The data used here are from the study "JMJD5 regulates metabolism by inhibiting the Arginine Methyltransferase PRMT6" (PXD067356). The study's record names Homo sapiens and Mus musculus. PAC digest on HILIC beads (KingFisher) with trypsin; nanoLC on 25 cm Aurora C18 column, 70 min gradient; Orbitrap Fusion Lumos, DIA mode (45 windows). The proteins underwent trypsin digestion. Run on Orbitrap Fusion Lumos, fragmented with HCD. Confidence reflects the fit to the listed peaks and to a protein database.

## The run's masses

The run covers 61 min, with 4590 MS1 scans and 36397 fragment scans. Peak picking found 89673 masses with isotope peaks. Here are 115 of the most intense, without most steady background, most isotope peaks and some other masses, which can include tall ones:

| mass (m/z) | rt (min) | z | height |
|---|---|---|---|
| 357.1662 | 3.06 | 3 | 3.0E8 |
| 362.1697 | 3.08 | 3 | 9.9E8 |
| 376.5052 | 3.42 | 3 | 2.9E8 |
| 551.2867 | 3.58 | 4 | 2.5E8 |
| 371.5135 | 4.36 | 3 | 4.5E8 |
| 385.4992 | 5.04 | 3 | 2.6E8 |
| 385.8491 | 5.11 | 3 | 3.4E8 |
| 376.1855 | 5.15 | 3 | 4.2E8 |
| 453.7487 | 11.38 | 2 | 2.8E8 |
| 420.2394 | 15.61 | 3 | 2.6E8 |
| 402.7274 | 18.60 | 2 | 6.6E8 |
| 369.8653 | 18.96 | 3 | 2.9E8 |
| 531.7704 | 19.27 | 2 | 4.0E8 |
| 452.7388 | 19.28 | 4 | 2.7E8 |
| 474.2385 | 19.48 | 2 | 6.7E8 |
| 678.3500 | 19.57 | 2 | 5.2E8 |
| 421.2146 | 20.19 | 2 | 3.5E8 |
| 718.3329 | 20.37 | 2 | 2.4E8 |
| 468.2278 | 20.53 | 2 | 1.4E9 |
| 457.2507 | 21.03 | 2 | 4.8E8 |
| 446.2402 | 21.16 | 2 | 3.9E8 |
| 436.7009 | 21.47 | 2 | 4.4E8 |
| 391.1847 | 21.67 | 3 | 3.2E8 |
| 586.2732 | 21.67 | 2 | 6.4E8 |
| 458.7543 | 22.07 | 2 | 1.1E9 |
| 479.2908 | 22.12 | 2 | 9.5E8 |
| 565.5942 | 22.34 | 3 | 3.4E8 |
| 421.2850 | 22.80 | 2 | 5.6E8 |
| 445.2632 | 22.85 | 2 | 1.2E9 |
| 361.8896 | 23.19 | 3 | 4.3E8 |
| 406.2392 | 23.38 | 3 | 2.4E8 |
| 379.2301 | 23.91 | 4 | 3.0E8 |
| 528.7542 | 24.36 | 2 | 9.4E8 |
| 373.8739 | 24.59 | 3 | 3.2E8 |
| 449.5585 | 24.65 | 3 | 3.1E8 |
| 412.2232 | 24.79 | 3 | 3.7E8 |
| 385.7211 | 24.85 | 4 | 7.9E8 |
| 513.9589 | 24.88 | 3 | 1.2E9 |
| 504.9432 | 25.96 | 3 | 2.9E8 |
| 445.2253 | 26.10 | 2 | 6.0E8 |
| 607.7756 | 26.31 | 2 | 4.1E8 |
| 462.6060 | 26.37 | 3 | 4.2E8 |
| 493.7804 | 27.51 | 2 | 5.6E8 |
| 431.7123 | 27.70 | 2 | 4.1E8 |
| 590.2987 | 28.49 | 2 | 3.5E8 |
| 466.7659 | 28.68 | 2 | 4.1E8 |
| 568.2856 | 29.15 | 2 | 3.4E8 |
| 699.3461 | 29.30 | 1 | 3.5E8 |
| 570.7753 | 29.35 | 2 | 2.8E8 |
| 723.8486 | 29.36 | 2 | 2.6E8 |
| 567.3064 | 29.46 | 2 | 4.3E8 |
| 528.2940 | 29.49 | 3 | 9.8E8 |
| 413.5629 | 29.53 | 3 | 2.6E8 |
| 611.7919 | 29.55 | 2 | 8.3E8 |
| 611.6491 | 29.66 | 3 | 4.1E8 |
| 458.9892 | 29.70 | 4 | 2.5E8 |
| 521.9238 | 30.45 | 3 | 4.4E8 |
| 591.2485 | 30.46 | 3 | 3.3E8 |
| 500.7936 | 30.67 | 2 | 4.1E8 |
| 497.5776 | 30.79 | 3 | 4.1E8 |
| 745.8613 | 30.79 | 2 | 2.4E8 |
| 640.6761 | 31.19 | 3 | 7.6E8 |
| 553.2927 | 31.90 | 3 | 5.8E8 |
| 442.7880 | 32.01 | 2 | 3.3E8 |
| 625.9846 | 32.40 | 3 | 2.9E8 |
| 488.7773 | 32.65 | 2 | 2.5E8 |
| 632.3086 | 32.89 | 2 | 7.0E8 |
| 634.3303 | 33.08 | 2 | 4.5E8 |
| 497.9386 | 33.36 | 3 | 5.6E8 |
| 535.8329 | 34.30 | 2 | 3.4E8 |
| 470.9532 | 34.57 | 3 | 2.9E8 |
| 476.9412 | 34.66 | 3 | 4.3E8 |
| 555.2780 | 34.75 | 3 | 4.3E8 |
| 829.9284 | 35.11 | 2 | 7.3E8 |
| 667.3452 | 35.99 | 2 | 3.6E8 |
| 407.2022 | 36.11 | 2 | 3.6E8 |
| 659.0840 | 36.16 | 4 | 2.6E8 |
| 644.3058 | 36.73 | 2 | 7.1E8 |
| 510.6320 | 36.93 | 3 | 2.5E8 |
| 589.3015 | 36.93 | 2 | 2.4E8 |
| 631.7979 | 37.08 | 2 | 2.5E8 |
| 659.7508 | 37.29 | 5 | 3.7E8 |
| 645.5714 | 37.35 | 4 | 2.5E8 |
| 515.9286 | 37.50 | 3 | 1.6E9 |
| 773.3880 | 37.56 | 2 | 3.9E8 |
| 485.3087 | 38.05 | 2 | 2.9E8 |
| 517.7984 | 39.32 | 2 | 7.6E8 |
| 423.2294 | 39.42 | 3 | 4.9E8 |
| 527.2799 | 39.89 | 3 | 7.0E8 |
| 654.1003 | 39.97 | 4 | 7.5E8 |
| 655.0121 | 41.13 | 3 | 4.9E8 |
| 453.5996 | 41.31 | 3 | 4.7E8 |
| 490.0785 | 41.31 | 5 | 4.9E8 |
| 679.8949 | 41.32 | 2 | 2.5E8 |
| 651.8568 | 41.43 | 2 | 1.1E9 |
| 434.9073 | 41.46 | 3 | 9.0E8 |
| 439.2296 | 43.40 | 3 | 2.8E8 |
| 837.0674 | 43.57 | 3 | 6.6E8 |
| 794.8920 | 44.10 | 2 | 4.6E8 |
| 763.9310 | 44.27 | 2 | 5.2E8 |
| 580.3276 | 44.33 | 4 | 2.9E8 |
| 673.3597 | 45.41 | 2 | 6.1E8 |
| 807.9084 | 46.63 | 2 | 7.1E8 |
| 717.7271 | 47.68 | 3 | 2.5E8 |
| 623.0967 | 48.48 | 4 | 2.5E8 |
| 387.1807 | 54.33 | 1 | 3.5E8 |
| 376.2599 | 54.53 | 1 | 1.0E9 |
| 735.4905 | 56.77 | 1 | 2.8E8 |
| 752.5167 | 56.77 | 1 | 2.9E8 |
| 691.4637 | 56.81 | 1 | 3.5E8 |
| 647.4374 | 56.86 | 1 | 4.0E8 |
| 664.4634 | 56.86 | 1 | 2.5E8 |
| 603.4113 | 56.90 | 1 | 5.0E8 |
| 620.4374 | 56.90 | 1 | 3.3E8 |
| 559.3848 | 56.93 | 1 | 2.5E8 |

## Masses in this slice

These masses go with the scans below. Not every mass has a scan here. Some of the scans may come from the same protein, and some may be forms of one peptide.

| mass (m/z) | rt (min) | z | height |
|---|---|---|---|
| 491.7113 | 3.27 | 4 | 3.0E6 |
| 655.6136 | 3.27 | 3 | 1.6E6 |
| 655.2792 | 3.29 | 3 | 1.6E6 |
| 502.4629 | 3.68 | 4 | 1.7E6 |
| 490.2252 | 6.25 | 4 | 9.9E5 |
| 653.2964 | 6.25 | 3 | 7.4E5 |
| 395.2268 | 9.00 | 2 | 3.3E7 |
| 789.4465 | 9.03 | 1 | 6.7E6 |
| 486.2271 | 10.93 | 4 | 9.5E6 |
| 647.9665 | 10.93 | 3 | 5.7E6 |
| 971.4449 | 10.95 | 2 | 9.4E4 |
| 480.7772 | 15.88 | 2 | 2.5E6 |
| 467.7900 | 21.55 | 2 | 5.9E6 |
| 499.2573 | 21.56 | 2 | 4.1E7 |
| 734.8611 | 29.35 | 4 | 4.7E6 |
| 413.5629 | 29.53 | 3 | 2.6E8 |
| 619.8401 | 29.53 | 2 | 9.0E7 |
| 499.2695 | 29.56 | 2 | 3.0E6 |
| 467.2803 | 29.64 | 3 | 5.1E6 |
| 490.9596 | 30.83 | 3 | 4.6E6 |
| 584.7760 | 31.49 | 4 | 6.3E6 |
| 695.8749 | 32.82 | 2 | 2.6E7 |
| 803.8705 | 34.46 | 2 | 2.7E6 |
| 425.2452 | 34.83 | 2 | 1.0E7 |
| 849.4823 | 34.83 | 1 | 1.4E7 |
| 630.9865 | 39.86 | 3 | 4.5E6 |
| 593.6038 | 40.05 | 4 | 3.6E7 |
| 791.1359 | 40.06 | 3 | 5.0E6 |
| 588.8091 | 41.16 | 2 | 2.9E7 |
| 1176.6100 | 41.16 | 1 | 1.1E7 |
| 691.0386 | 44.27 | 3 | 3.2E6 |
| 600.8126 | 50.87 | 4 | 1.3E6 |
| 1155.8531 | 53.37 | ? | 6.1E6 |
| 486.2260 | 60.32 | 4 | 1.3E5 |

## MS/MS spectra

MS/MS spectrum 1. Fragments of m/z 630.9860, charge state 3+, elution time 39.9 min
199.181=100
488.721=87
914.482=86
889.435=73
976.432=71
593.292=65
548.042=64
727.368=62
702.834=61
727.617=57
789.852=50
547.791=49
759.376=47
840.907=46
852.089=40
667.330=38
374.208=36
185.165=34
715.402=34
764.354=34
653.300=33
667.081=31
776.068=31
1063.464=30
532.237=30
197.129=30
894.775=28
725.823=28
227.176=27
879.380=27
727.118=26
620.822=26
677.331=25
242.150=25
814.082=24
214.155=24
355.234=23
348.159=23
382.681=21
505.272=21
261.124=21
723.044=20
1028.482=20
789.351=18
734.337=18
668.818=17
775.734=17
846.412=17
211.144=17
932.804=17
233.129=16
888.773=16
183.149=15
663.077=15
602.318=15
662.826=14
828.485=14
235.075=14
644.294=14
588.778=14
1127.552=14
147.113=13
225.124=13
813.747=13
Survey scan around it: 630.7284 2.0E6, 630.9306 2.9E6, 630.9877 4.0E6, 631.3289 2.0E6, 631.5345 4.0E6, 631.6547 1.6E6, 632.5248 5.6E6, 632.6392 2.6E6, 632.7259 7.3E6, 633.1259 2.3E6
Leading candidate: LPYLVELSPDGSDSRDK
Est. probability: 0.99
Source protein: Isoform 3 of Afadin (AFDN, P55196-3) (or a close relative)
Ions assigned:
147.11,y1
183.15,a2
211.14,b2
374.21,b3
382.68,y7++
488.72,y9++
505.27,y4
532.24,y10++
588.78,y11++
593.29,y16+++
602.32,PYLVE internal
644.29,y12-H2O++
653.30,y12++
702.83,y13++
715.40,b6
759.38,y14++
764.35,y7
828.49,b7
840.91,y15++
879.38,y8
889.44,y16++
976.43,y9
1063.46,y10

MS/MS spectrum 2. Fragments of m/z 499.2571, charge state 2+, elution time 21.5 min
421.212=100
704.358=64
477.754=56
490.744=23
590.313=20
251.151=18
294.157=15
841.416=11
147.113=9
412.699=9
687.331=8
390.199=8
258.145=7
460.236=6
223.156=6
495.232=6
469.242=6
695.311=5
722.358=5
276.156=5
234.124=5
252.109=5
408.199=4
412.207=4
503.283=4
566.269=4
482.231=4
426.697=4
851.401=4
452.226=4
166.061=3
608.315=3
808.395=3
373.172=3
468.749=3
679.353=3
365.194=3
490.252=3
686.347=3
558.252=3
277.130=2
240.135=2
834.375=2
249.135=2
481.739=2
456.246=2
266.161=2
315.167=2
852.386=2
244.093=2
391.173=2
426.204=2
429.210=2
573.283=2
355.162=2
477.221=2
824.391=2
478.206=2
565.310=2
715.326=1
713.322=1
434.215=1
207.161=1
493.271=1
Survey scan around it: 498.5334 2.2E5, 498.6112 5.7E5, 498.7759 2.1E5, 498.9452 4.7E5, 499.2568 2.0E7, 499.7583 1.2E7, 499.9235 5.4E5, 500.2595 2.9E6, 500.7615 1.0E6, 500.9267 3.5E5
Leading candidate: [+43.0058]-LHNSLNEK
Est. probability: 0.85
Not ruled out: none of these [0.15]
Source protein: E3 UFM1-protein ligase 1 (UFL1, O94874)
Ions assigned:
147.11,y1
244.09,NE internal
252.11,HN internal
258.15,y2-H2O
266.16,a2
276.16,y2
294.16,b2
315.17,NSL internal
373.17,y3-NH3
390.20,y3
391.17,b3-NH3
408.20,b3
412.21,y7-H2O++
412.70,y7-NH3++
421.21,y7++
426.20,b7++
429.21,NSLN internal
452.23,HNSL internal
477.22,b4-H2O
478.21,b4-NH3
490.25,precursor-H2O++
490.74,precursor-NH3++
495.23,b4
503.28,y4
573.28,y5-NH3
590.31,y5
608.32,b5
686.35,y6-H2O
687.33,y6-NH3
704.36,y6
722.36,b6
824.39,y7-NH3
834.38,b7-NH3
841.42,y7
851.40,b7

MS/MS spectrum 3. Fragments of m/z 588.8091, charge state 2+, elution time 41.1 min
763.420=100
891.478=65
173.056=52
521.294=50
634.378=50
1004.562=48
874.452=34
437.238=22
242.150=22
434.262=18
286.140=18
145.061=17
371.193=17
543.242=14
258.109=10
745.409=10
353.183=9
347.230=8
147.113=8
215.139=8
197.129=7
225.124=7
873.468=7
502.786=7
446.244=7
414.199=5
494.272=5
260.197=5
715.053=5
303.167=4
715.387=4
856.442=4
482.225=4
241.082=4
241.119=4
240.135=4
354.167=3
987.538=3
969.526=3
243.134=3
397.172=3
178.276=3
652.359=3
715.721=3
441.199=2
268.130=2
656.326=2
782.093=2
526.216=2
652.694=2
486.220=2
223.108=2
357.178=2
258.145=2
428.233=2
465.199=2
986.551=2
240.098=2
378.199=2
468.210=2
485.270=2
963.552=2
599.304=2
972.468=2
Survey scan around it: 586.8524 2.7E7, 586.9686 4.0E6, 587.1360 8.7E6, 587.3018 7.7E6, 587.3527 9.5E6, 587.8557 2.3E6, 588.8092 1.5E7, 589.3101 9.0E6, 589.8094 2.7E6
Leading candidate: [+43.0058]-ELQELSSSIK
Est. probability: 0.90
Source protein: E3 UFM1-protein ligase 1 (UFL1, O94874)
Ions assigned:
145.06,a1
147.11,y1
173.06,b1
215.14,EL-CO internal
225.12,EL-H2O internal
240.10,QE-H2O internal
242.15,LQ internal
243.13,EL internal
258.11,QE internal
258.15,a2
260.20,y2
268.13,b2-H2O
286.14,b2
347.23,y3
353.18,LQE-H2O internal
371.19,LQE internal
397.17,b3-NH3
414.20,b3
434.26,y4
437.24,y8-H2O++
446.24,y8++
494.27,y9-NH3++
502.79,y9++
521.29,y5
526.22,b4-NH3
543.24,b4
634.38,y6
656.33,b5
745.41,y7-H2O
763.42,y7
873.47,y8-H2O
874.45,y8-NH3
891.48,y8
986.55,y9-H2O
987.54,y9-NH3
1004.56,y9

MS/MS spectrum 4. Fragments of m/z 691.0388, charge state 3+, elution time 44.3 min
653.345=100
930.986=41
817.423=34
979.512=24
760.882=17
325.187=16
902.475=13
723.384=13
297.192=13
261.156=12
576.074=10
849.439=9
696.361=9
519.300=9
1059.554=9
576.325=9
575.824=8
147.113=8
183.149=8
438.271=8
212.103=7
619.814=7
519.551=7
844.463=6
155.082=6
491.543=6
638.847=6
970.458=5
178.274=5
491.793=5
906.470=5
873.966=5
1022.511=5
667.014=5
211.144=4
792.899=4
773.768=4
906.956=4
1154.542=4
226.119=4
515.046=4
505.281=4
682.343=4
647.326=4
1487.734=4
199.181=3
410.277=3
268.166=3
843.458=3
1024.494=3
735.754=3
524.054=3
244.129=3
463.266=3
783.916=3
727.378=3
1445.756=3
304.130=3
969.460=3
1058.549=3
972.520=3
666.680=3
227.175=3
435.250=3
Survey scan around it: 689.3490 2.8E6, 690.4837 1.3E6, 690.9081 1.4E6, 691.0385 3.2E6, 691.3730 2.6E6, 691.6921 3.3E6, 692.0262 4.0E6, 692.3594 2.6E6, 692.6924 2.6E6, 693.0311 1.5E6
Leading candidate: IPGGIIEDSC[+57.0215]VLRGVMINK
Est. probability: 0.99
Source protein: T-complex protein 1 subunit gamma (CCT3, P49368)
Ions assigned:
147.11,y1
155.08,PG internal
183.15,a2
199.18,II-CO internal
211.14,b2
212.10,PGG internal
227.18,II internal
244.13,y2-NH3
261.16,y2
268.17,b3
297.19,a4
325.19,b4
410.28,a5
438.27,b5
505.28,y4
638.85,y11++
653.35,y18+++
696.36,y12++
760.88,y13++
783.92,b15++
817.42,y14++
849.44,b16++
873.97,y15++
902.48,y16++
930.99,y17++
979.51,y18++

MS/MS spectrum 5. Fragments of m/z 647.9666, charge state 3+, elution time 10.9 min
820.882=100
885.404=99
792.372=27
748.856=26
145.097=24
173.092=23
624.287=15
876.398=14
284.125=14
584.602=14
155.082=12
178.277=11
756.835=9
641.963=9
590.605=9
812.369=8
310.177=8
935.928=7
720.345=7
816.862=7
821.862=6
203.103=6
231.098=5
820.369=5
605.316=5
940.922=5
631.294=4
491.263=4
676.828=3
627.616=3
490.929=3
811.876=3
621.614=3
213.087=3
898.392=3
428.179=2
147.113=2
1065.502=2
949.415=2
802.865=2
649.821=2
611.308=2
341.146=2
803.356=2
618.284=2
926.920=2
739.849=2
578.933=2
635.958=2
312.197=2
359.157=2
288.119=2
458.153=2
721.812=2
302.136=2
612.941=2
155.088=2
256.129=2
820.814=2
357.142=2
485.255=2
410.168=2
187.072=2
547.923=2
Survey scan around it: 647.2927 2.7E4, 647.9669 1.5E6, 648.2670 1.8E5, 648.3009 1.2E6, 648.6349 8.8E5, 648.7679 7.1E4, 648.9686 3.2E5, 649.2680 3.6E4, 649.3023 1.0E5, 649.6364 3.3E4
Leading candidate: ATEGSGSMRGGGGGNAREYK
Est. probability: 0.99
Source protein: E3 UFM1-protein ligase 1 (UFL1, O94874)
Ions assigned:
145.10,a2
147.11,y1
155.08,b2-H2O
173.09,b2
187.07,EG internal
203.10,TE-CO internal
213.09,TE-H2O internal
231.10,TE internal
284.13,b3-H2O
288.12,TEG internal
302.14,b3
310.18,y2
341.15,b4-H2O
359.16,b4
428.18,b5-H2O
590.61,y18+++
611.31,y12++
624.29,y19+++
641.96,precursor-H2O+++
676.83,y13++
720.35,y14++
739.85,y15-H2O++
748.86,y15++
792.37,y16++
811.88,y17-H2O++
812.37,y17-NH3++
816.86,b18++
820.88,y17++
876.40,y18-H2O++
885.40,y18++
898.39,b19++
926.92,y19-H2O++
935.93,y19++
1065.50,y11

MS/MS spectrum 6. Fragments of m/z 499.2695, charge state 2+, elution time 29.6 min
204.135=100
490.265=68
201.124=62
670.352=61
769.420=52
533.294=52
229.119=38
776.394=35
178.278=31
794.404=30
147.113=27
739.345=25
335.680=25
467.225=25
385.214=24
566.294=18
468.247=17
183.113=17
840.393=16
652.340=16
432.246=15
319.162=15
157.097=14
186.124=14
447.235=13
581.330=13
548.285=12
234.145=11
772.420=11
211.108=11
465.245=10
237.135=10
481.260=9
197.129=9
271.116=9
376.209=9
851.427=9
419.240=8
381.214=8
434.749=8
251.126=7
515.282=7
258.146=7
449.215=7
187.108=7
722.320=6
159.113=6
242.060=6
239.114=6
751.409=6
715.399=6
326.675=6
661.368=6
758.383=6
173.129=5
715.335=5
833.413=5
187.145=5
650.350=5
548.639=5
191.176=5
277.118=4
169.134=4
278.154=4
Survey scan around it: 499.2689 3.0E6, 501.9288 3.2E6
Leading candidate: EVVHTLDGK
Est. probability: 0.99
Source protein: E3 UFM1-protein ligase 1 (UFL1, O94874)
Ions assigned:
147.11,y1
186.12,y2-H2O
187.11,y2-NH3
201.12,a2
204.14,y2
211.11,b2-H2O
229.12,b2
237.14,VH internal
239.11,HT internal
258.15,y5-H2O++
319.16,y3
326.68,y6-H2O++
335.68,y6++
376.21,y7-H2O++
385.21,y7++
432.25,y4
434.75,y8++
447.24,b4-H2O
465.25,b4
467.23,HTLD internal
490.27,precursor-H2O++
515.28,y5-H2O
533.29,y5
548.29,b5-H2O
566.29,b5
652.34,y6-H2O
661.37,b6-H2O
670.35,y6
751.41,y7-H2O
769.42,y7
776.39,b7-H2O
794.40,b7
833.41,b8-H2O
851.43,b8

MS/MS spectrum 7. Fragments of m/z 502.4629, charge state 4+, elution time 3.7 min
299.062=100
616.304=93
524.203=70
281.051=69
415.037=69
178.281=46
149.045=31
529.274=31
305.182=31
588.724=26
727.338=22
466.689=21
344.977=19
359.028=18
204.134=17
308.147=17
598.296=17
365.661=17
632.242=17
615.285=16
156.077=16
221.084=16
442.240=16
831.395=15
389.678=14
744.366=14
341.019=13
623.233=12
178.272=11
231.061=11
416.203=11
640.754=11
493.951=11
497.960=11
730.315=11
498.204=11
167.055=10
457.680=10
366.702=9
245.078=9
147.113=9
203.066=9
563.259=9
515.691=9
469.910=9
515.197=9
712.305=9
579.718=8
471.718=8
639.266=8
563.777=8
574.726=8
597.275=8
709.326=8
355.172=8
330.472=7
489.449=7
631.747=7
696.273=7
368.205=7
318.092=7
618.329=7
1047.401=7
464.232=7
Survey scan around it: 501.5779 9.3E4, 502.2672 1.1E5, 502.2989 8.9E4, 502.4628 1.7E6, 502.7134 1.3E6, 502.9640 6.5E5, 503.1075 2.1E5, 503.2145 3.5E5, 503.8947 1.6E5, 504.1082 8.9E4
Leading candidate: [+43.0058]-GRKDDDSDDESQSSHTGK
Est. probability: 0.85
Not ruled out: none of these [0.15]
Source protein: E3 UFM1-protein ligase 1 (UFL1, O94874)
Ions assigned:
147.11,y1
203.07,DS internal
204.13,y2
231.06,DD internal
245.08,DE internal
305.18,y3
308.15,b5++
318.09,DDS internal
365.66,b6++
368.21,b3-NH3
416.20,y8++
442.24,y4
457.68,b8-H2O++
466.69,b8++
471.72,y9-H2O++
497.96,precursor-H2O++++
498.20,precursor-NH3++++
515.20,b9-H2O++
515.69,b9-NH3++
524.20,b9++
529.27,y5
579.72,b10-H2O++
588.72,b10++
597.28,b5-H2O
598.30,y6-H2O
615.29,b5
616.30,y6
623.23,b11-H2O++
632.24,b11++
639.27,y12++
696.27,b12++
712.31,b6-H2O
727.34,y7-NH3
730.32,b6
744.37,y7
831.40,y8
1047.40,b9

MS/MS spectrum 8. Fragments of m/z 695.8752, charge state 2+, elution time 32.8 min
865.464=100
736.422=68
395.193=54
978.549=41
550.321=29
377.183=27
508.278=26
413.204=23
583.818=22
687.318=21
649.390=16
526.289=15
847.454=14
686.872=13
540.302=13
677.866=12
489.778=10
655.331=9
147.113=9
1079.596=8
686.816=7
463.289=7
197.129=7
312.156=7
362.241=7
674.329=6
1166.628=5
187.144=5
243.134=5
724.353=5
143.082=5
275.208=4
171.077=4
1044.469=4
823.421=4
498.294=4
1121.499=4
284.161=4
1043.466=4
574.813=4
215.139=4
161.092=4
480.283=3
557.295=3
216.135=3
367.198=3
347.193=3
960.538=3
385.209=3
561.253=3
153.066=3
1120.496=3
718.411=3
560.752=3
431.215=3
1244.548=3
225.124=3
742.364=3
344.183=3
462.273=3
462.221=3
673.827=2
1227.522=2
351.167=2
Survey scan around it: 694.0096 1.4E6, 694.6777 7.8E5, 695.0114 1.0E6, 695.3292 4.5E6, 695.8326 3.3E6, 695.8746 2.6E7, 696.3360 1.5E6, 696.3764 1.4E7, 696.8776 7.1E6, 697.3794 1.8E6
Leading candidate: [-17.0265]-QISTLESVSTSKK
Est. probability: 0.99
Source protein: E3 UFM1-protein ligase 1 (UFL1, O94874)
Ions assigned:
147.11,y1
187.14,TL-CO internal
197.13,a2
215.14,TL internal
216.14,SK internal
225.12,b2
243.13,LE internal
275.21,y2
284.16,a3
312.16,b3
344.18,TLE internal
362.24,y3
385.21,a4
395.19,b4-H2O
413.20,b4
431.22,STLE internal
463.29,y4
489.78,y9++
498.29,a5
508.28,b5-H2O
526.29,b5
540.30,y10++
550.32,y5
574.81,y11-H2O++
583.82,y11++
649.39,y6
655.33,b6
686.87,precursor-H2O++
718.41,y7-H2O
724.35,b7-H2O
736.42,y7
742.36,b7
823.42,b8-H2O
847.45,y8-H2O
865.46,y8
960.54,y9-H2O
978.55,y9
1079.60,y10
1166.63,y11

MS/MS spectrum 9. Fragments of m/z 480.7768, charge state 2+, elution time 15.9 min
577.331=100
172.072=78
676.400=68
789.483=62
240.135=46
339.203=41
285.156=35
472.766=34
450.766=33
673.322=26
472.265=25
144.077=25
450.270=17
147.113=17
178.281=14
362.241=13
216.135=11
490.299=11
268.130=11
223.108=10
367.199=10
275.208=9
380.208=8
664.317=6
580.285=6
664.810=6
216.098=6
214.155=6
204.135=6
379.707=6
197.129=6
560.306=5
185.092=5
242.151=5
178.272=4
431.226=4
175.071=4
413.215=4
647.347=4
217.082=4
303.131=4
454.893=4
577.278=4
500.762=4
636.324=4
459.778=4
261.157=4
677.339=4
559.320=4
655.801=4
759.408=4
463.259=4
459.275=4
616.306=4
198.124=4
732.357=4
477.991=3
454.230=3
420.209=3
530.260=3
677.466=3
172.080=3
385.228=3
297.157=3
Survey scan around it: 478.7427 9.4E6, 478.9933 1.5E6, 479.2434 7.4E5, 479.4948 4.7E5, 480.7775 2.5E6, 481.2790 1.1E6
Leading candidate: [+43.0058]-QLVSQSKK
Est. probability: 0.85
Not ruled out: none of these [0.15]
Source protein: E3 UFM1-protein ligase 1 (UFL1, O94874)
Ions assigned:
144.08,a1
147.11,y1
172.07,b1
198.12,SK-H2O internal
216.10,SQ internal
216.14,SK internal
268.13,b2-NH3
275.21,y2
285.16,b2
303.13,SQS internal
362.24,y3
367.20,b3-NH3
431.23,SQSK internal
454.23,b4-NH3
472.27,precursor-NH3++
490.30,y4
559.32,y5-H2O
560.31,y5-NH3
577.33,y5
676.40,y6
789.48,y7

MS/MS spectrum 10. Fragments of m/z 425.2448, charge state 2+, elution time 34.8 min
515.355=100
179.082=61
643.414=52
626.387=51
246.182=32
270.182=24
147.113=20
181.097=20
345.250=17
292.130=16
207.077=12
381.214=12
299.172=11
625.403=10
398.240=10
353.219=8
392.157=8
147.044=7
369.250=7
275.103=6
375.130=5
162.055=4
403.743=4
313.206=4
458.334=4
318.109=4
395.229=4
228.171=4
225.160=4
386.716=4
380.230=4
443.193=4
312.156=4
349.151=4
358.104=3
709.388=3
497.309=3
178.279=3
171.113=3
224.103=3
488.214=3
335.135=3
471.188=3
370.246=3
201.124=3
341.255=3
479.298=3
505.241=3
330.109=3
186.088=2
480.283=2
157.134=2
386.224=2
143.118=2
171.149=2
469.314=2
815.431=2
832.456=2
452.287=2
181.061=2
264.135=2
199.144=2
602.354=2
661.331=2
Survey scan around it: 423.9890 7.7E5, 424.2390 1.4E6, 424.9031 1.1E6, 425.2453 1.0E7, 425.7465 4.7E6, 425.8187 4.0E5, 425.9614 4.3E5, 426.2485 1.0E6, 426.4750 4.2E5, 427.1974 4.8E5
Leading candidate: [+43.0058]-YQGLVVK
Est. probability: 0.85
Not ruled out: none of these [0.15]
Source protein: E3 UFM1-protein ligase 1 (UFL1, O94874) (or a close relative)
Ions assigned:
143.12,GL-CO internal
147.11,y1
171.11,GL internal
171.15,VV-CO internal
179.08,a1
186.09,QG internal
199.14,VV internal
207.08,b1
228.17,y2-H2O
246.18,y2
270.18,GLV internal
299.17,QGL internal
318.11,b2-NH3
335.14,b2
345.25,y3
369.25,GLVV internal
375.13,b3-NH3
392.16,b3
398.24,QGLV internal
458.33,y4
488.21,b4-NH3
505.24,b4
515.36,y5
626.39,y6-NH3
643.41,y6

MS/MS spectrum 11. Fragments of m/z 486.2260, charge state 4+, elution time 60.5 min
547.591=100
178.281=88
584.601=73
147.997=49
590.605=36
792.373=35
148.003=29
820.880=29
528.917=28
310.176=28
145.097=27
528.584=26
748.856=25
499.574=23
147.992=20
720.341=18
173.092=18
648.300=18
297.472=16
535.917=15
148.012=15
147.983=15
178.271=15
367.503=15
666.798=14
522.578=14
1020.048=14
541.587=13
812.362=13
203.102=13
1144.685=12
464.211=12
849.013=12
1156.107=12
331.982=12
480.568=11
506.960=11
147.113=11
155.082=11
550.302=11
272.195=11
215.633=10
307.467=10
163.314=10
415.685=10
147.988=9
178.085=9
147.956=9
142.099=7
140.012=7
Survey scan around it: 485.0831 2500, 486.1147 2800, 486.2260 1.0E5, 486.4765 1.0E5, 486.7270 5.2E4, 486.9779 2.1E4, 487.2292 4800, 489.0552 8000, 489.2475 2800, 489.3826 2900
The same neutral mass as scan 5, in a different charge state, but 50 min later. Shared peaks include scan 5's b2, y1, y2, y14++, y15++, y16++, y17++ and y18+++.
Leading candidate: ATEGSGSMRGGGGGNAREYK
Est. probability: 0.90
Source protein: E3 UFM1-protein ligase 1 (UFL1, O94874)
Ions assigned:
145.10,a2
147.11,y1
155.08,b2-H2O
173.09,b2
310.18,y2
480.57,y14+++
499.57,y15+++
528.58,y16+++
528.92,y16+++ iso1
547.59,y17+++
590.61,y18+++
720.34,y14++
748.86,y15++
792.37,y16++
812.36,y17-NH3++
820.88,y17++

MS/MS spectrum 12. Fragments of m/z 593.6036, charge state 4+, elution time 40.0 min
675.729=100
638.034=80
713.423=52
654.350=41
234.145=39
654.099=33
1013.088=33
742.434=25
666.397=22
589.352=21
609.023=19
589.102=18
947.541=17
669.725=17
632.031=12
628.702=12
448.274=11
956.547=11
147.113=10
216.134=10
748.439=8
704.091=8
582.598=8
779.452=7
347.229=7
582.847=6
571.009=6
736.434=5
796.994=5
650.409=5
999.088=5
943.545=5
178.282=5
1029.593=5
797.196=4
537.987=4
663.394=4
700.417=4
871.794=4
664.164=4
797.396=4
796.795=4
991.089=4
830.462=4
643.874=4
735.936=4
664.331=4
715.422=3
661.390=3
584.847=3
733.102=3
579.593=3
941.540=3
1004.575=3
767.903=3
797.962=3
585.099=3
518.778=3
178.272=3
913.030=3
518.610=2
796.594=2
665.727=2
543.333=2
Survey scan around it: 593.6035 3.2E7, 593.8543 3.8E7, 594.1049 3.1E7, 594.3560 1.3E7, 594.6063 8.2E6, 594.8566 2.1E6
Leading candidate: ARIRGLFSAITRPTAVNSLISK
Est. probability: 0.99
Source protein: E3 UFM1-protein ligase 1 (UFL1, O94874)
Ions assigned:
147.11,y1
216.13,y2-H2O
234.15,y2
347.23,y3
448.27,b12+++
537.99,b15+++
543.33,b10++
571.01,b16+++
584.85,b11-H2O++
589.10,precursor-H2O++++
589.35,precursor-NH3++++
609.02,b17+++
638.03,b18+++
643.87,y12++
650.41,b6-NH3
661.39,y6
663.39,b12-NH3++
675.73,b19+++
700.42,y13++
713.42,b20+++
715.42,y20+++
735.94,y14++
736.43,y14++ iso1
742.43,b21+++
779.45,y15++
797.96,b15-NH3++
913.03,b17++
947.54,b18-H2O++
956.55,b18++
1004.58,b19-NH3++
1013.09,b19++
1029.59,y10

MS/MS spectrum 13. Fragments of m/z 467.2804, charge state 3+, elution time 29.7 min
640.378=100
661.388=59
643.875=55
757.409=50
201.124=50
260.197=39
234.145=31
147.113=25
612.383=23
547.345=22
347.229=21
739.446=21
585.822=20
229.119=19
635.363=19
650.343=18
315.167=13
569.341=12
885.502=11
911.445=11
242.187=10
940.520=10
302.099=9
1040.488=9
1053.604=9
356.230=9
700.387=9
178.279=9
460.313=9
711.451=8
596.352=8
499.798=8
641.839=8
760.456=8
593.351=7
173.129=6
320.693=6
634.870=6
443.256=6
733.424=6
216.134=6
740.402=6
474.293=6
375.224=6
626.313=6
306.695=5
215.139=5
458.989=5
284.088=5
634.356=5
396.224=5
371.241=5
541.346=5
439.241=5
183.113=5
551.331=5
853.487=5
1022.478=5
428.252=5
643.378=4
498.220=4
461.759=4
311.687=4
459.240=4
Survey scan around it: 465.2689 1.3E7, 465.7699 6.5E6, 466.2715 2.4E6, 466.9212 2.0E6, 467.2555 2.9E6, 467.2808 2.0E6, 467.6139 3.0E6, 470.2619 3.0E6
Against scan 12, the neutral mass is about 971.57 Da lighter. Shared peaks include scan 12's y1, y2, y3, y6 and y12++.
Leading candidate: ITRPTAVNSLISK
Est. probability: 0.99
Source protein: E3 UFM1-protein ligase 1 (UFL1, O94874)
Ions assigned:
147.11,y1
173.13,SL-CO internal
183.11,SL-H2O internal
201.12,SL internal
215.14,b2
216.13,y2-H2O
234.15,y2
311.69,b6-H2O++
315.17,NSL internal
320.69,b6++
347.23,y3
371.24,b3
428.25,NSLI internal
460.31,y4
461.76,b9-H2O++
541.35,a5
547.35,y5
551.33,b5-H2O
569.34,b5
593.35,y11++
612.38,a6
634.87,y12-H2O++
635.36,y12-NH3++
640.38,b6
643.38,y6-H2O
643.88,y12++
661.39,y6
711.45,a7
739.45,b7
760.46,y7
853.49,b8
940.52,b9
1053.60,b10

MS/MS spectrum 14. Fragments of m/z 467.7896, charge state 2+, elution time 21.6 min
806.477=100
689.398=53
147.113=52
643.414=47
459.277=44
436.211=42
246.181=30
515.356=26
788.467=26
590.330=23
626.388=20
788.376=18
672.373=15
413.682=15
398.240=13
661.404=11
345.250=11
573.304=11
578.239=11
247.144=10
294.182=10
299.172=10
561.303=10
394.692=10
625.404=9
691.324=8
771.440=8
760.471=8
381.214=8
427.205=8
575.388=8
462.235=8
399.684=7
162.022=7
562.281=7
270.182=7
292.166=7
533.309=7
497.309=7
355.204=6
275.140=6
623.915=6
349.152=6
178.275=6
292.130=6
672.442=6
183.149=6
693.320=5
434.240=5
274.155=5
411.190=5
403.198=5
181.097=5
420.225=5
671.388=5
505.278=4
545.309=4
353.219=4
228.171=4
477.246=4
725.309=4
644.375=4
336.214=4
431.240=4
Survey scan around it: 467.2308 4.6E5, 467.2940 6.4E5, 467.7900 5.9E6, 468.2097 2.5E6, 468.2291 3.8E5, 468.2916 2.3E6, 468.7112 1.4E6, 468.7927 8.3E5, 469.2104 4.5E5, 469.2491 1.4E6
Against scan 10, this peptide measures about 85.09 Da heavier. Shared peaks include that scan's y1, y2, y3, y5 and y6. Shifted by that mass: scan 10's b1 to 292.17 (b2 here), b2 to 420.23 (b3 here), b3 to 477.25 (b4 here), b4 to 590.33 (b5 here).
Leading candidate: KYQGLVVK
Est. probability: 0.99
Source protein: E3 UFM1-protein ligase 1 (UFL1, O94874) (or a close relative)
Ions assigned:
147.11,y1
228.17,y2-H2O
246.18,y2
270.18,GLV internal
274.16,b2-H2O
275.14,b2-NH3
292.13,YQ internal
292.17,b2
299.17,QGL internal
345.25,y3
349.15,YQG internal
398.24,QGLV internal
403.20,b3-NH3
420.23,b3
459.28,precursor-NH3++
462.24,YQGL internal
477.25,b4
515.36,y5
573.30,b5-NH3
590.33,b5
626.39,y6-NH3
643.41,y6
661.40,a6
671.39,b6-H2O
672.37,b6-NH3
689.40,b6
760.47,a7
771.44,b7-NH3
788.47,b7
806.48,y7
Further peaks fit a co-eluting peptide: M[+15.9949]PEMHFK, charge 2, m/z 468.21; its peaks: y2 294.18, y3 431.24, y4 562.28, y5 691.32, y6 788.38

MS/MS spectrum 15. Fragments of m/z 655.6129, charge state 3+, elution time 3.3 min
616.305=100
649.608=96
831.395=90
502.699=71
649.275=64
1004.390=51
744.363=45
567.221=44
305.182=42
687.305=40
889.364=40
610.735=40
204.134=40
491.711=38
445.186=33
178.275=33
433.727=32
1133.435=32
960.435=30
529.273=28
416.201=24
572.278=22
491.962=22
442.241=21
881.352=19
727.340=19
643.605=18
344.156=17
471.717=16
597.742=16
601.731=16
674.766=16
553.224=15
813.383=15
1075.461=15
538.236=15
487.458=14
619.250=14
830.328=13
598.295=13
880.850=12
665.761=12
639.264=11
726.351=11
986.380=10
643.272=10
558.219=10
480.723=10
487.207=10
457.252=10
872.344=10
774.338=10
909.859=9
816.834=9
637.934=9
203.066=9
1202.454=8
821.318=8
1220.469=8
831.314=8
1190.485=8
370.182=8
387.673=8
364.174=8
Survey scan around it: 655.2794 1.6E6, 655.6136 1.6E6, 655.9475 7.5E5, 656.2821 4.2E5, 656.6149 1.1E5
Leading candidate: GRKDDDSDDESQSSHTGK via the M+1 peak
Est. probability: 0.99
Source protein: E3 UFM1-protein ligase 1 (UFL1, O94874)
Ions assigned:
203.07,DS internal
204.13,y2
305.18,y3
344.16,b6++
364.17,y7-NH3++
387.67,b7++
416.20,y8++
442.24,y4
445.19,b8++
457.25,b4
471.72,y9-H2O++
480.72,y9++
502.70,b9++
529.27,y5
538.24,y10++
558.22,b10-H2O++
567.22,b10++
572.28,b5
598.30,y6-H2O
601.73,b11-H2O++
610.74,b11++
616.31,y6
639.26,y12++
649.28,precursor-H2O+++
649.61,precursor-NH3+++
665.76,b12-H2O++
674.77,b12++
687.31,b6
726.35,y7-H2O
727.34,y7-NH3
744.36,y7
774.34,b7
813.38,y8-H2O
821.32,b15-H2O++
830.33,b15++
831.40,y8
872.34,b8-NH3
880.85,b16++
881.35,b16++ iso1
889.36,b8
960.44,y9
986.38,b9-H2O
1004.39,b9
1075.46,y10
1133.44,b10
1190.49,y11
1202.45,b11-H2O
1220.47,b11

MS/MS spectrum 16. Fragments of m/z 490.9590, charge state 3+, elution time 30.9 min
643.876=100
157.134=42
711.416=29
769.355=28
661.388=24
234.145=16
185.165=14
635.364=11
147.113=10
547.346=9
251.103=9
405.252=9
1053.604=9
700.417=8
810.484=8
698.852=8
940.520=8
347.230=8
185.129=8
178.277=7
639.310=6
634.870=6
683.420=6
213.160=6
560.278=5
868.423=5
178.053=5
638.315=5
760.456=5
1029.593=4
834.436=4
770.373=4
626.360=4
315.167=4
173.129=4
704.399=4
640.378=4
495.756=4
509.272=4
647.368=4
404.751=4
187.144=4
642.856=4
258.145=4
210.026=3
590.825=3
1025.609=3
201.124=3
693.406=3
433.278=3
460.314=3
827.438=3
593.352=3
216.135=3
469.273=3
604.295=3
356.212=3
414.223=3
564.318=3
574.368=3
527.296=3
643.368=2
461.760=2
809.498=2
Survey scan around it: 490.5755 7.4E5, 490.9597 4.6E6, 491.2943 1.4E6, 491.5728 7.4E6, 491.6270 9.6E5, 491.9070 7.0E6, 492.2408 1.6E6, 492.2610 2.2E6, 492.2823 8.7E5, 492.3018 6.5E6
Against scan 13, the neutral mass is about 71.04 Da heavier. The peaks in common include that scan's y2, y3, y4, y5, y6, y7, y11++ and y12++. Moved by the same mass, divided by the ion's charge: that scan's b5 to 640.38 (b6 here), b6 to 711.42 (b7 here), b6++ to 356.21 (b7++ here), b7 to 810.48 (b8 here).
Leading candidate: AITRPTAVNSLISK
Est. probability: 0.99
Source protein: E3 UFM1-protein ligase 1 (UFL1, O94874)
Ions assigned:
147.11,y1
157.13,a2
173.13,SL-CO internal
185.13,b2
201.12,SL internal
216.14,y2-H2O
234.15,y2
315.17,NSL internal
347.23,y3
356.21,b7++
460.31,y4
547.35,y5
593.35,y11++
634.87,y12-H2O++
635.36,y12-NH3++
640.38,b6
643.88,y12++
661.39,y6
683.42,a7
693.41,b7-H2O
700.42,y13++
711.42,b7
760.46,y7
810.48,b8
1029.59,y10

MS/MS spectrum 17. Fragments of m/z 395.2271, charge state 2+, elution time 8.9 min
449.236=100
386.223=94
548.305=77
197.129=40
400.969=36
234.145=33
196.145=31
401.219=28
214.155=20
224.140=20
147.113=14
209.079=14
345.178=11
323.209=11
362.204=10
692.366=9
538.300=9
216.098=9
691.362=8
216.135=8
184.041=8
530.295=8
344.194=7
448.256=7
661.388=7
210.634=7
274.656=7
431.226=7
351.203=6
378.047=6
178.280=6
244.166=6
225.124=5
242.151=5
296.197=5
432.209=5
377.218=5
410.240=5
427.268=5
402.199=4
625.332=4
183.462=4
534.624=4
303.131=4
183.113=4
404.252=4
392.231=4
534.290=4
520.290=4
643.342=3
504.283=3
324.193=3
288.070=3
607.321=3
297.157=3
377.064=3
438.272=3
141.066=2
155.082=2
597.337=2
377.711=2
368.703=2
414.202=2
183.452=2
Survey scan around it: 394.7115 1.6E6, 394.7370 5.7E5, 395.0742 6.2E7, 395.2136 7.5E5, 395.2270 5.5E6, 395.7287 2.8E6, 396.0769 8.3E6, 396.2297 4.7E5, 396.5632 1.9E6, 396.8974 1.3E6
Leading candidate: QLVSQSK
Est. probability: 0.99
Source protein: E3 UFM1-protein ligase 1 (UFL1, O94874)
Ions assigned:
147.11,y1
214.16,a2
216.10,SQ internal
216.14,y2-H2O
224.14,b2-H2O
225.12,y4++
234.15,y2
242.15,b2
274.66,y5++
303.13,SQS internal
323.21,b3-H2O
324.19,b3-NH3
344.19,y3-H2O
345.18,y3-NH3
362.20,y3
386.22,precursor-H2O++
402.20,VSQS internal
410.24,b4-H2O
431.23,y4-H2O
432.21,y4-NH3
449.24,y4
530.30,y5-H2O
538.30,b5-H2O
548.31,y5
625.33,b6-H2O
643.34,b6
661.39,y6

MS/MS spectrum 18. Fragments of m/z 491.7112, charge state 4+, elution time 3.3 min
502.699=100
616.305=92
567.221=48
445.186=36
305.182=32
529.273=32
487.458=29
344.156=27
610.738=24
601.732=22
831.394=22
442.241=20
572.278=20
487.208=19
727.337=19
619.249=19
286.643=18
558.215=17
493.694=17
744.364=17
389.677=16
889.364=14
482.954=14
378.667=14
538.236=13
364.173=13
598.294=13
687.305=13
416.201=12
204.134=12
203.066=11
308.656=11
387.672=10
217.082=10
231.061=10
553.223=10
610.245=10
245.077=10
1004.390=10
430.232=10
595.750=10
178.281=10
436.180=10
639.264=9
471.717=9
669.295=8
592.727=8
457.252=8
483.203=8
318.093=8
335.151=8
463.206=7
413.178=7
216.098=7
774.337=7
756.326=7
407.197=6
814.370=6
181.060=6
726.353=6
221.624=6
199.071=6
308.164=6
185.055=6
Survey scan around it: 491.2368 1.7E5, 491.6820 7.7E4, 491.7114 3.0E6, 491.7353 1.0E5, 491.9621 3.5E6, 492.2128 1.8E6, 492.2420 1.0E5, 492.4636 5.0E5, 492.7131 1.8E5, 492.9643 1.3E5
Relative to scan 7, the neutral mass is about 43.01 Da lighter. Shared peaks include that scan's y3, y4, y5, y6, y7, y8, y8++ and y12++. Shifted by that mass, divided by the ion's charge: that scan's b5 to 572.28, b5++ to 286.64, b6 to 687.31, b6++ to 344.16, b8++ to 445.19.
Leading candidate: GRKDDDSDDESQSSHTGK
Est. probability: 0.99
Source protein: E3 UFM1-protein ligase 1 (UFL1, O94874)
Ions assigned:
185.06,DS-H2O internal
199.07,ES-H2O internal
203.07,DS internal
204.13,y2
216.10,SQ internal
217.08,ES internal
221.62,y4++
231.06,DD internal
245.08,DE internal
286.64,b5++
305.18,y3
308.66,y6++
318.09,DDS internal
335.15,b6-H2O++
344.16,b6++
364.17,y7-NH3++
378.67,b7-H2O++
387.67,b7++
407.20,y8-H2O++
413.18,SSHT internal
416.20,y8++
436.18,b8-H2O++
442.24,y4
445.19,b8++
457.25,b4
471.72,y9-H2O++
487.21,precursor-H2O++++
487.46,precursor-NH3++++
493.69,b9-H2O++
502.70,b9++
529.27,y5
538.24,y10++
558.22,b10-H2O++
567.22,b10++
572.28,b5
595.75,y11++
598.29,y6-H2O
601.73,b11-H2O++
610.74,b11++
616.31,y6
639.26,y12++
669.30,b6-H2O
687.31,b6
726.35,y7-H2O
727.34,y7-NH3
744.36,y7
756.33,b7-H2O
774.34,b7
814.37,y8-NH3
831.39,y8
889.36,b8
1004.39,b9

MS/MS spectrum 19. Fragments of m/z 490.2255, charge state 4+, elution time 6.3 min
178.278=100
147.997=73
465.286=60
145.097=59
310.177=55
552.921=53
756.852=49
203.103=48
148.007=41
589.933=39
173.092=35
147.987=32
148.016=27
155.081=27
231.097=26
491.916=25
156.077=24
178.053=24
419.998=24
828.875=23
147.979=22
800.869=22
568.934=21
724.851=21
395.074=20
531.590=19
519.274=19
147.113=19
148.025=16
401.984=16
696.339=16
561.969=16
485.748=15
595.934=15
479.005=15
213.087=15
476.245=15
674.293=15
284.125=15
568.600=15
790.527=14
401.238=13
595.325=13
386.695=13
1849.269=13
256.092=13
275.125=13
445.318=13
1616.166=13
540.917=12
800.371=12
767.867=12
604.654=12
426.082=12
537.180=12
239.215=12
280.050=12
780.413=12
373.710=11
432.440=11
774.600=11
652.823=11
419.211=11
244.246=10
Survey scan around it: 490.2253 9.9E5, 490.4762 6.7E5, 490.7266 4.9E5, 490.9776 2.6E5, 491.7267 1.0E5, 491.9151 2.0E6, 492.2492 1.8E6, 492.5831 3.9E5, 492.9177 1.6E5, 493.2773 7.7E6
Relative to scan 5, the neutral mass is about 15.99 Da heavier. Shared peaks include that scan's b2, y1 and y2. Shifted by that mass, divided by the ion's charge: scan 5's y15++ to 756.85, y16++ to 800.37, y17++ to 828.88, y18+++ to 595.93.
Leading candidate: ATEGSGSM[+15.9949]RGGGGGNAREYK
Est. probability: 0.99
Source protein: E3 UFM1-protein ligase 1 (UFL1, O94874)
Ions assigned:
145.10,a2
147.11,y1
155.08,b2-H2O
173.09,b2
284.13,b3-H2O
310.18,y2
419.21,y7++
476.25,y9++
552.92,y17+++
595.33,y4
595.93,y18+++
724.85,y15-CH4SO++
756.85,y15++
780.41,y6
800.37,y16++
800.87,y16++ iso1
828.88,y17++

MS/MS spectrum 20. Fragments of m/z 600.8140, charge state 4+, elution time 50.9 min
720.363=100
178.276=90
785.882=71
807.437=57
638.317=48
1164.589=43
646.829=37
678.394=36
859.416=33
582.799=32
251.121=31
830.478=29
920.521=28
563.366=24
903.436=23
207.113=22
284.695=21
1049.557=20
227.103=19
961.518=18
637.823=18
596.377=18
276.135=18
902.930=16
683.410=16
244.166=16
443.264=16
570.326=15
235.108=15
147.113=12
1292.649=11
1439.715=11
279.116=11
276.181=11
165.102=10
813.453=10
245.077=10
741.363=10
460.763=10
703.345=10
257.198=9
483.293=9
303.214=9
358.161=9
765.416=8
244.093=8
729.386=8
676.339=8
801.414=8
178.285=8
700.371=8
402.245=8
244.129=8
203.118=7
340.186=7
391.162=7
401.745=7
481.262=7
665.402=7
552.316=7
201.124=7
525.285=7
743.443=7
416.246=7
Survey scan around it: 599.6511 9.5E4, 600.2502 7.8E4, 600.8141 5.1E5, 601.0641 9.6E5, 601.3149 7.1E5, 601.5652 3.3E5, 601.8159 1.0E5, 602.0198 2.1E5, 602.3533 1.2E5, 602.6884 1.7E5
Leading candidate: KKPEISFMFQDEIEDFLRK
Est. probability: 0.99
Source protein: E3 UFM1-protein ligase 1 (UFL1, O94874)
Ions assigned:
147.11,y1
201.12,IS internal
207.11,SF-CO internal
227.10,PE internal
235.11,SF internal
244.09,QD internal
245.08,DE internal
251.12,FM-CO internal
257.20,b2
276.14,FQ internal
279.12,FM internal
303.21,y2
340.19,PEI internal
358.16,DEI internal
391.16,FQD internal
460.76,y7++
481.26,b8++
483.29,b4
525.29,y8++
563.37,y4
582.80,y9++
596.38,b5
637.82,y10-H2O++
638.32,y10-NH3++
646.83,y10++
665.40,b6-H2O
676.34,b11++
678.39,y5
683.41,b6
720.36,y11++
785.88,y12++
807.44,y6
813.45,b7-NH3
830.48,b7
859.42,y13++
902.93,y14++
903.44,y14++ iso1
920.52,y7
961.52,b8
1049.56,y8
1164.59,y9
1292.65,y10
1439.72,y11

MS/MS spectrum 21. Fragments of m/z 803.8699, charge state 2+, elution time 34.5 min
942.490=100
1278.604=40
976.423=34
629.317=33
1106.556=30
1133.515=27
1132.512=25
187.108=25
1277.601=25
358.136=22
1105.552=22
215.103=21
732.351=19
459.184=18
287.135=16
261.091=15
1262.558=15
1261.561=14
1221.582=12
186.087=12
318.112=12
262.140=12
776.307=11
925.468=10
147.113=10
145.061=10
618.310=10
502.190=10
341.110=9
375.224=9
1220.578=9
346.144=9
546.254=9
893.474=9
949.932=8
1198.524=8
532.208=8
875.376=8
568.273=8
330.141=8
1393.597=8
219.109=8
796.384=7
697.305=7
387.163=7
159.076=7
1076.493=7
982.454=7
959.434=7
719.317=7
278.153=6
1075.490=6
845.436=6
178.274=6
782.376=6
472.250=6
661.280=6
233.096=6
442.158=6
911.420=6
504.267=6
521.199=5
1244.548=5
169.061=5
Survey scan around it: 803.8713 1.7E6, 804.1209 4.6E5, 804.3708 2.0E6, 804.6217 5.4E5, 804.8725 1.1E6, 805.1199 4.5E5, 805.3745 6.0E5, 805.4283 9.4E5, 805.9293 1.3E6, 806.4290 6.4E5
Leading candidate: [+43.0058]-TGQGDYPLNNELDK
Est. probability: 0.85
Not ruled out: none of these [0.15]
Source protein: E3 UFM1-protein ligase 1 (UFL1, O94874)
Ions assigned:
145.06,b1
147.11,y1
262.14,y2
330.14,b3
358.14,NNE internal
375.22,y3
387.16,b4
502.19,b5
504.27,y4
568.27,PLNNE internal
618.31,y5
732.35,y6
845.44,y7
925.47,y8-NH3
942.49,y8
1105.55,y9
1220.58,y10
1221.58,y10 iso1
1277.60,y11

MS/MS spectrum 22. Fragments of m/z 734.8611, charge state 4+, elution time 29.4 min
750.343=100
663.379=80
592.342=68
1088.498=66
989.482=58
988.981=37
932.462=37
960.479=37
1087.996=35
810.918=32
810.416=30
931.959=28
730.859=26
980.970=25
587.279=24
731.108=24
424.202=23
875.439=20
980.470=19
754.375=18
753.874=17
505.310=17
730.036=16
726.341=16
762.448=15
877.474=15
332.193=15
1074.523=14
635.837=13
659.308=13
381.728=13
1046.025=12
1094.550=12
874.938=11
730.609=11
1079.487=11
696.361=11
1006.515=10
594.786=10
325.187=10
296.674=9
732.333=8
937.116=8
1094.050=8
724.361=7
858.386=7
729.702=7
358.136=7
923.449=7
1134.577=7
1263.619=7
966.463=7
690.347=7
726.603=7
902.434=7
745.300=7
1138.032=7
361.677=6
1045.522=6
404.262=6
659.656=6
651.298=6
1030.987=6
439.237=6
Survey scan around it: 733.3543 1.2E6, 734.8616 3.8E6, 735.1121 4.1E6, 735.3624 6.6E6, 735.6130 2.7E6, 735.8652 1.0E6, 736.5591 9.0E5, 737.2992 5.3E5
Leading candidate: KTGQGDYPLNNELDKEQEDVASTTRK
Est. probability: 0.99
Source protein: E3 UFM1-protein ligase 1 (UFL1, O94874)
Ions assigned:
296.67,y5++
325.19,PLN internal
332.19,y6++
358.14,NNE internal
381.73,y7++
404.26,y3
424.20,b8++
439.24,y8++
505.31,y4
587.28,b6
592.34,y5
594.79,b11++
659.31,b12++
659.66,y17+++
663.38,y6
696.36,y12++
729.70,y19+++
730.04,y19+++ iso1
730.61,precursor-NH3++++
730.86,precursor-NH3++++ iso1
731.11,precursor-NH3++++ iso2
732.33,b7-H2O
750.34,b7
753.87,y13++
754.38,y13++ iso1
762.45,y7
810.42,y14++
810.92,y14++ iso1
874.94,y15++
875.44,y15++ iso1
877.47,y8
923.45,y16-NH3++
931.96,y16++
932.46,y16++ iso1
960.48,b9
980.47,y17-NH3++
980.97,y17-NH3++ iso1
988.98,y17++
989.48,y9-NH3
1006.52,y9
1045.52,y18++
1046.03,y18++ iso1
1074.52,b10
1079.49,b19-NH3++
1088.00,b19++
1088.50,b19++ iso1
1094.05,y19++
1094.55,y19++ iso1
1134.58,y10
1263.62,y11

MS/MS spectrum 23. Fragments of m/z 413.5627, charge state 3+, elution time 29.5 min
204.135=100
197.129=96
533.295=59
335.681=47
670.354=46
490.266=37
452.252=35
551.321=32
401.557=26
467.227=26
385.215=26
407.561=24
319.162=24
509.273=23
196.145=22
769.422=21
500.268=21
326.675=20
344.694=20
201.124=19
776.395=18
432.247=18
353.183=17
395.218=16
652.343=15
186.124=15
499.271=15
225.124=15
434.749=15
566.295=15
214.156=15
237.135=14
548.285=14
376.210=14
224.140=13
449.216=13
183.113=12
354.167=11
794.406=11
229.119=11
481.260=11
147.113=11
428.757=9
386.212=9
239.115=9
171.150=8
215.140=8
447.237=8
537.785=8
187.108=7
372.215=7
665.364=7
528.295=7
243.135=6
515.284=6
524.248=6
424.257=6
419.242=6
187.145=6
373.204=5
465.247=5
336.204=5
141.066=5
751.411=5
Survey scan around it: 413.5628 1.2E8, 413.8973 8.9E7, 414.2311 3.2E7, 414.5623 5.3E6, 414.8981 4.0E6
Relative to scan 6, this peptide measures about 241.14 Da heavier. Shared peaks include that scan's y3, y4, y5, y6, y6++, y7, y7++ and y8++.
Leading candidate: QLEVVHTLDGK
Est. probability: 0.99
Source protein: E3 UFM1-protein ligase 1 (UFL1, O94874)
Ions assigned:
147.11,y1
186.12,y2-H2O
187.11,y2-NH3
187.15,TL-CO internal
197.13,TL-H2O internal
201.12,EV-CO internal
204.14,y2
214.16,a2
215.14,TL internal
224.14,b2-H2O
225.12,b2-NH3
229.12,EV internal
237.14,VH internal
239.12,HT internal
243.14,LE internal
319.16,y3
326.68,y6-H2O++
335.68,y6++
336.20,VVH internal
344.69,b6-H2O++
353.18,b3-H2O
354.17,b3-NH3
376.21,y7-H2O++
385.22,y7++
395.22,b7-H2O++
407.56,precursor-H2O+++
432.25,y4
434.75,y8++
452.25,b4-H2O
465.25,EVVH internal
467.23,HTLD internal
490.27,y9-H2O++
499.27,y9++
509.27,b9-H2O++
515.28,y5-H2O
533.30,y5
537.79,b10-H2O++
551.32,b5-H2O
652.34,y6-H2O
670.35,y6
751.41,y7-H2O
769.42,y7

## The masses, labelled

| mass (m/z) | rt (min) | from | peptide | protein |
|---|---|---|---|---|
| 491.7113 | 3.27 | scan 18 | GRKDDDSDDESQSSHTGK | UFL1 |
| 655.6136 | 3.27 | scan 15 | GRKDDDSDDESQSSHTGK via the M+1 peak | UFL1 |
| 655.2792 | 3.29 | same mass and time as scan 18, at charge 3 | GRKDDDSDDESQSSHTGK | UFL1 |
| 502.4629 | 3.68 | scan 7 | [+43.0058]-GRKDDDSDDESQSSHTGK | UFL1 |
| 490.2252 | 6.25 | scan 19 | ATEGSGSM[+15.9949]RGGGGGNAREYK | UFL1 |
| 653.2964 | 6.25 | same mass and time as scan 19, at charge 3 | ATEGSGSM[+15.9949]RGGGGGNAREYK | UFL1 |
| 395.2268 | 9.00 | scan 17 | QLVSQSK | UFL1 |
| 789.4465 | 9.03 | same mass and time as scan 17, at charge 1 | QLVSQSK | UFL1 |
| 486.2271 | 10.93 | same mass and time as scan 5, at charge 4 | ATEGSGSMRGGGGGNAREYK | UFL1 |
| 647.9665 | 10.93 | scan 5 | ATEGSGSMRGGGGGNAREYK | UFL1 |
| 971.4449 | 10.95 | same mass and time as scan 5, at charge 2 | ATEGSGSMRGGGGGNAREYK | UFL1 |
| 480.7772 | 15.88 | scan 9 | [+43.0058]-QLVSQSKK | UFL1 |
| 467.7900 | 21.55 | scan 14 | KYQGLVVK | UFL1 (or a close relative) |
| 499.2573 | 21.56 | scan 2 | [+43.0058]-LHNSLNEK | UFL1 |
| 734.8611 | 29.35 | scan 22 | KTGQGDYPLNNELDKEQEDVASTTRK | UFL1 |
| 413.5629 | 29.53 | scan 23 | QLEVVHTLDGK | UFL1 |
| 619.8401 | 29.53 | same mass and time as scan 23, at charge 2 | QLEVVHTLDGK | UFL1 |
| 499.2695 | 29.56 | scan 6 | EVVHTLDGK | UFL1 |
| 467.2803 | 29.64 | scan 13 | ITRPTAVNSLISK | UFL1 |
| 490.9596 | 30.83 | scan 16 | AITRPTAVNSLISK | UFL1 |
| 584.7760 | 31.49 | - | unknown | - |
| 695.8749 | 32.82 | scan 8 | [-17.0265]-QISTLESVSTSKK | UFL1 |
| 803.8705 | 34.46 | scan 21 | [+43.0058]-TGQGDYPLNNELDK | UFL1 |
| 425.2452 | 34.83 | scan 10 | [+43.0058]-YQGLVVK | UFL1 (or a close relative) |
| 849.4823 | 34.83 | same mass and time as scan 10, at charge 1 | [+43.0058]-YQGLVVK | UFL1 (or a close relative) |
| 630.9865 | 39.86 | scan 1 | LPYLVELSPDGSDSRDK | AFDN (or a close relative) |
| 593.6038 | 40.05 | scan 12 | ARIRGLFSAITRPTAVNSLISK | UFL1 |
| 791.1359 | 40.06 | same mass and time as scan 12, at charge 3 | ARIRGLFSAITRPTAVNSLISK | UFL1 |
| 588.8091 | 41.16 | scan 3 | [+43.0058]-ELQELSSSIK | UFL1 |
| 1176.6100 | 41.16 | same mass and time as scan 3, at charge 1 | [+43.0058]-ELQELSSSIK | UFL1 |
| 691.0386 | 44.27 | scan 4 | IPGGIIEDSC[+57.0215]VLRGVMINK | CCT3 |
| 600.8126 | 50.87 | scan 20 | KKPEISFMFQDEIEDFLRK | UFL1 |
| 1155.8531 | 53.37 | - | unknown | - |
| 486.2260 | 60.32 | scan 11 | ATEGSGSMRGGGGGNAREYK | UFL1 |

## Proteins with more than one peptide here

- Scans 2, 3, 5, 6, 7, 8, 9, 10, 11, 12, 13, 14, 15, 16, 17, 18, 19, 20, 21, 22 and 23: 17 peptides of E3 UFM1-protein ligase 1 (UFL1, O94874). These scans cover residues 44-54, 188-209, 403-415, 425-444, 452-488, 626-633 and 730-780 of its 794 residues. 2 of the peptides could also come from a close relative.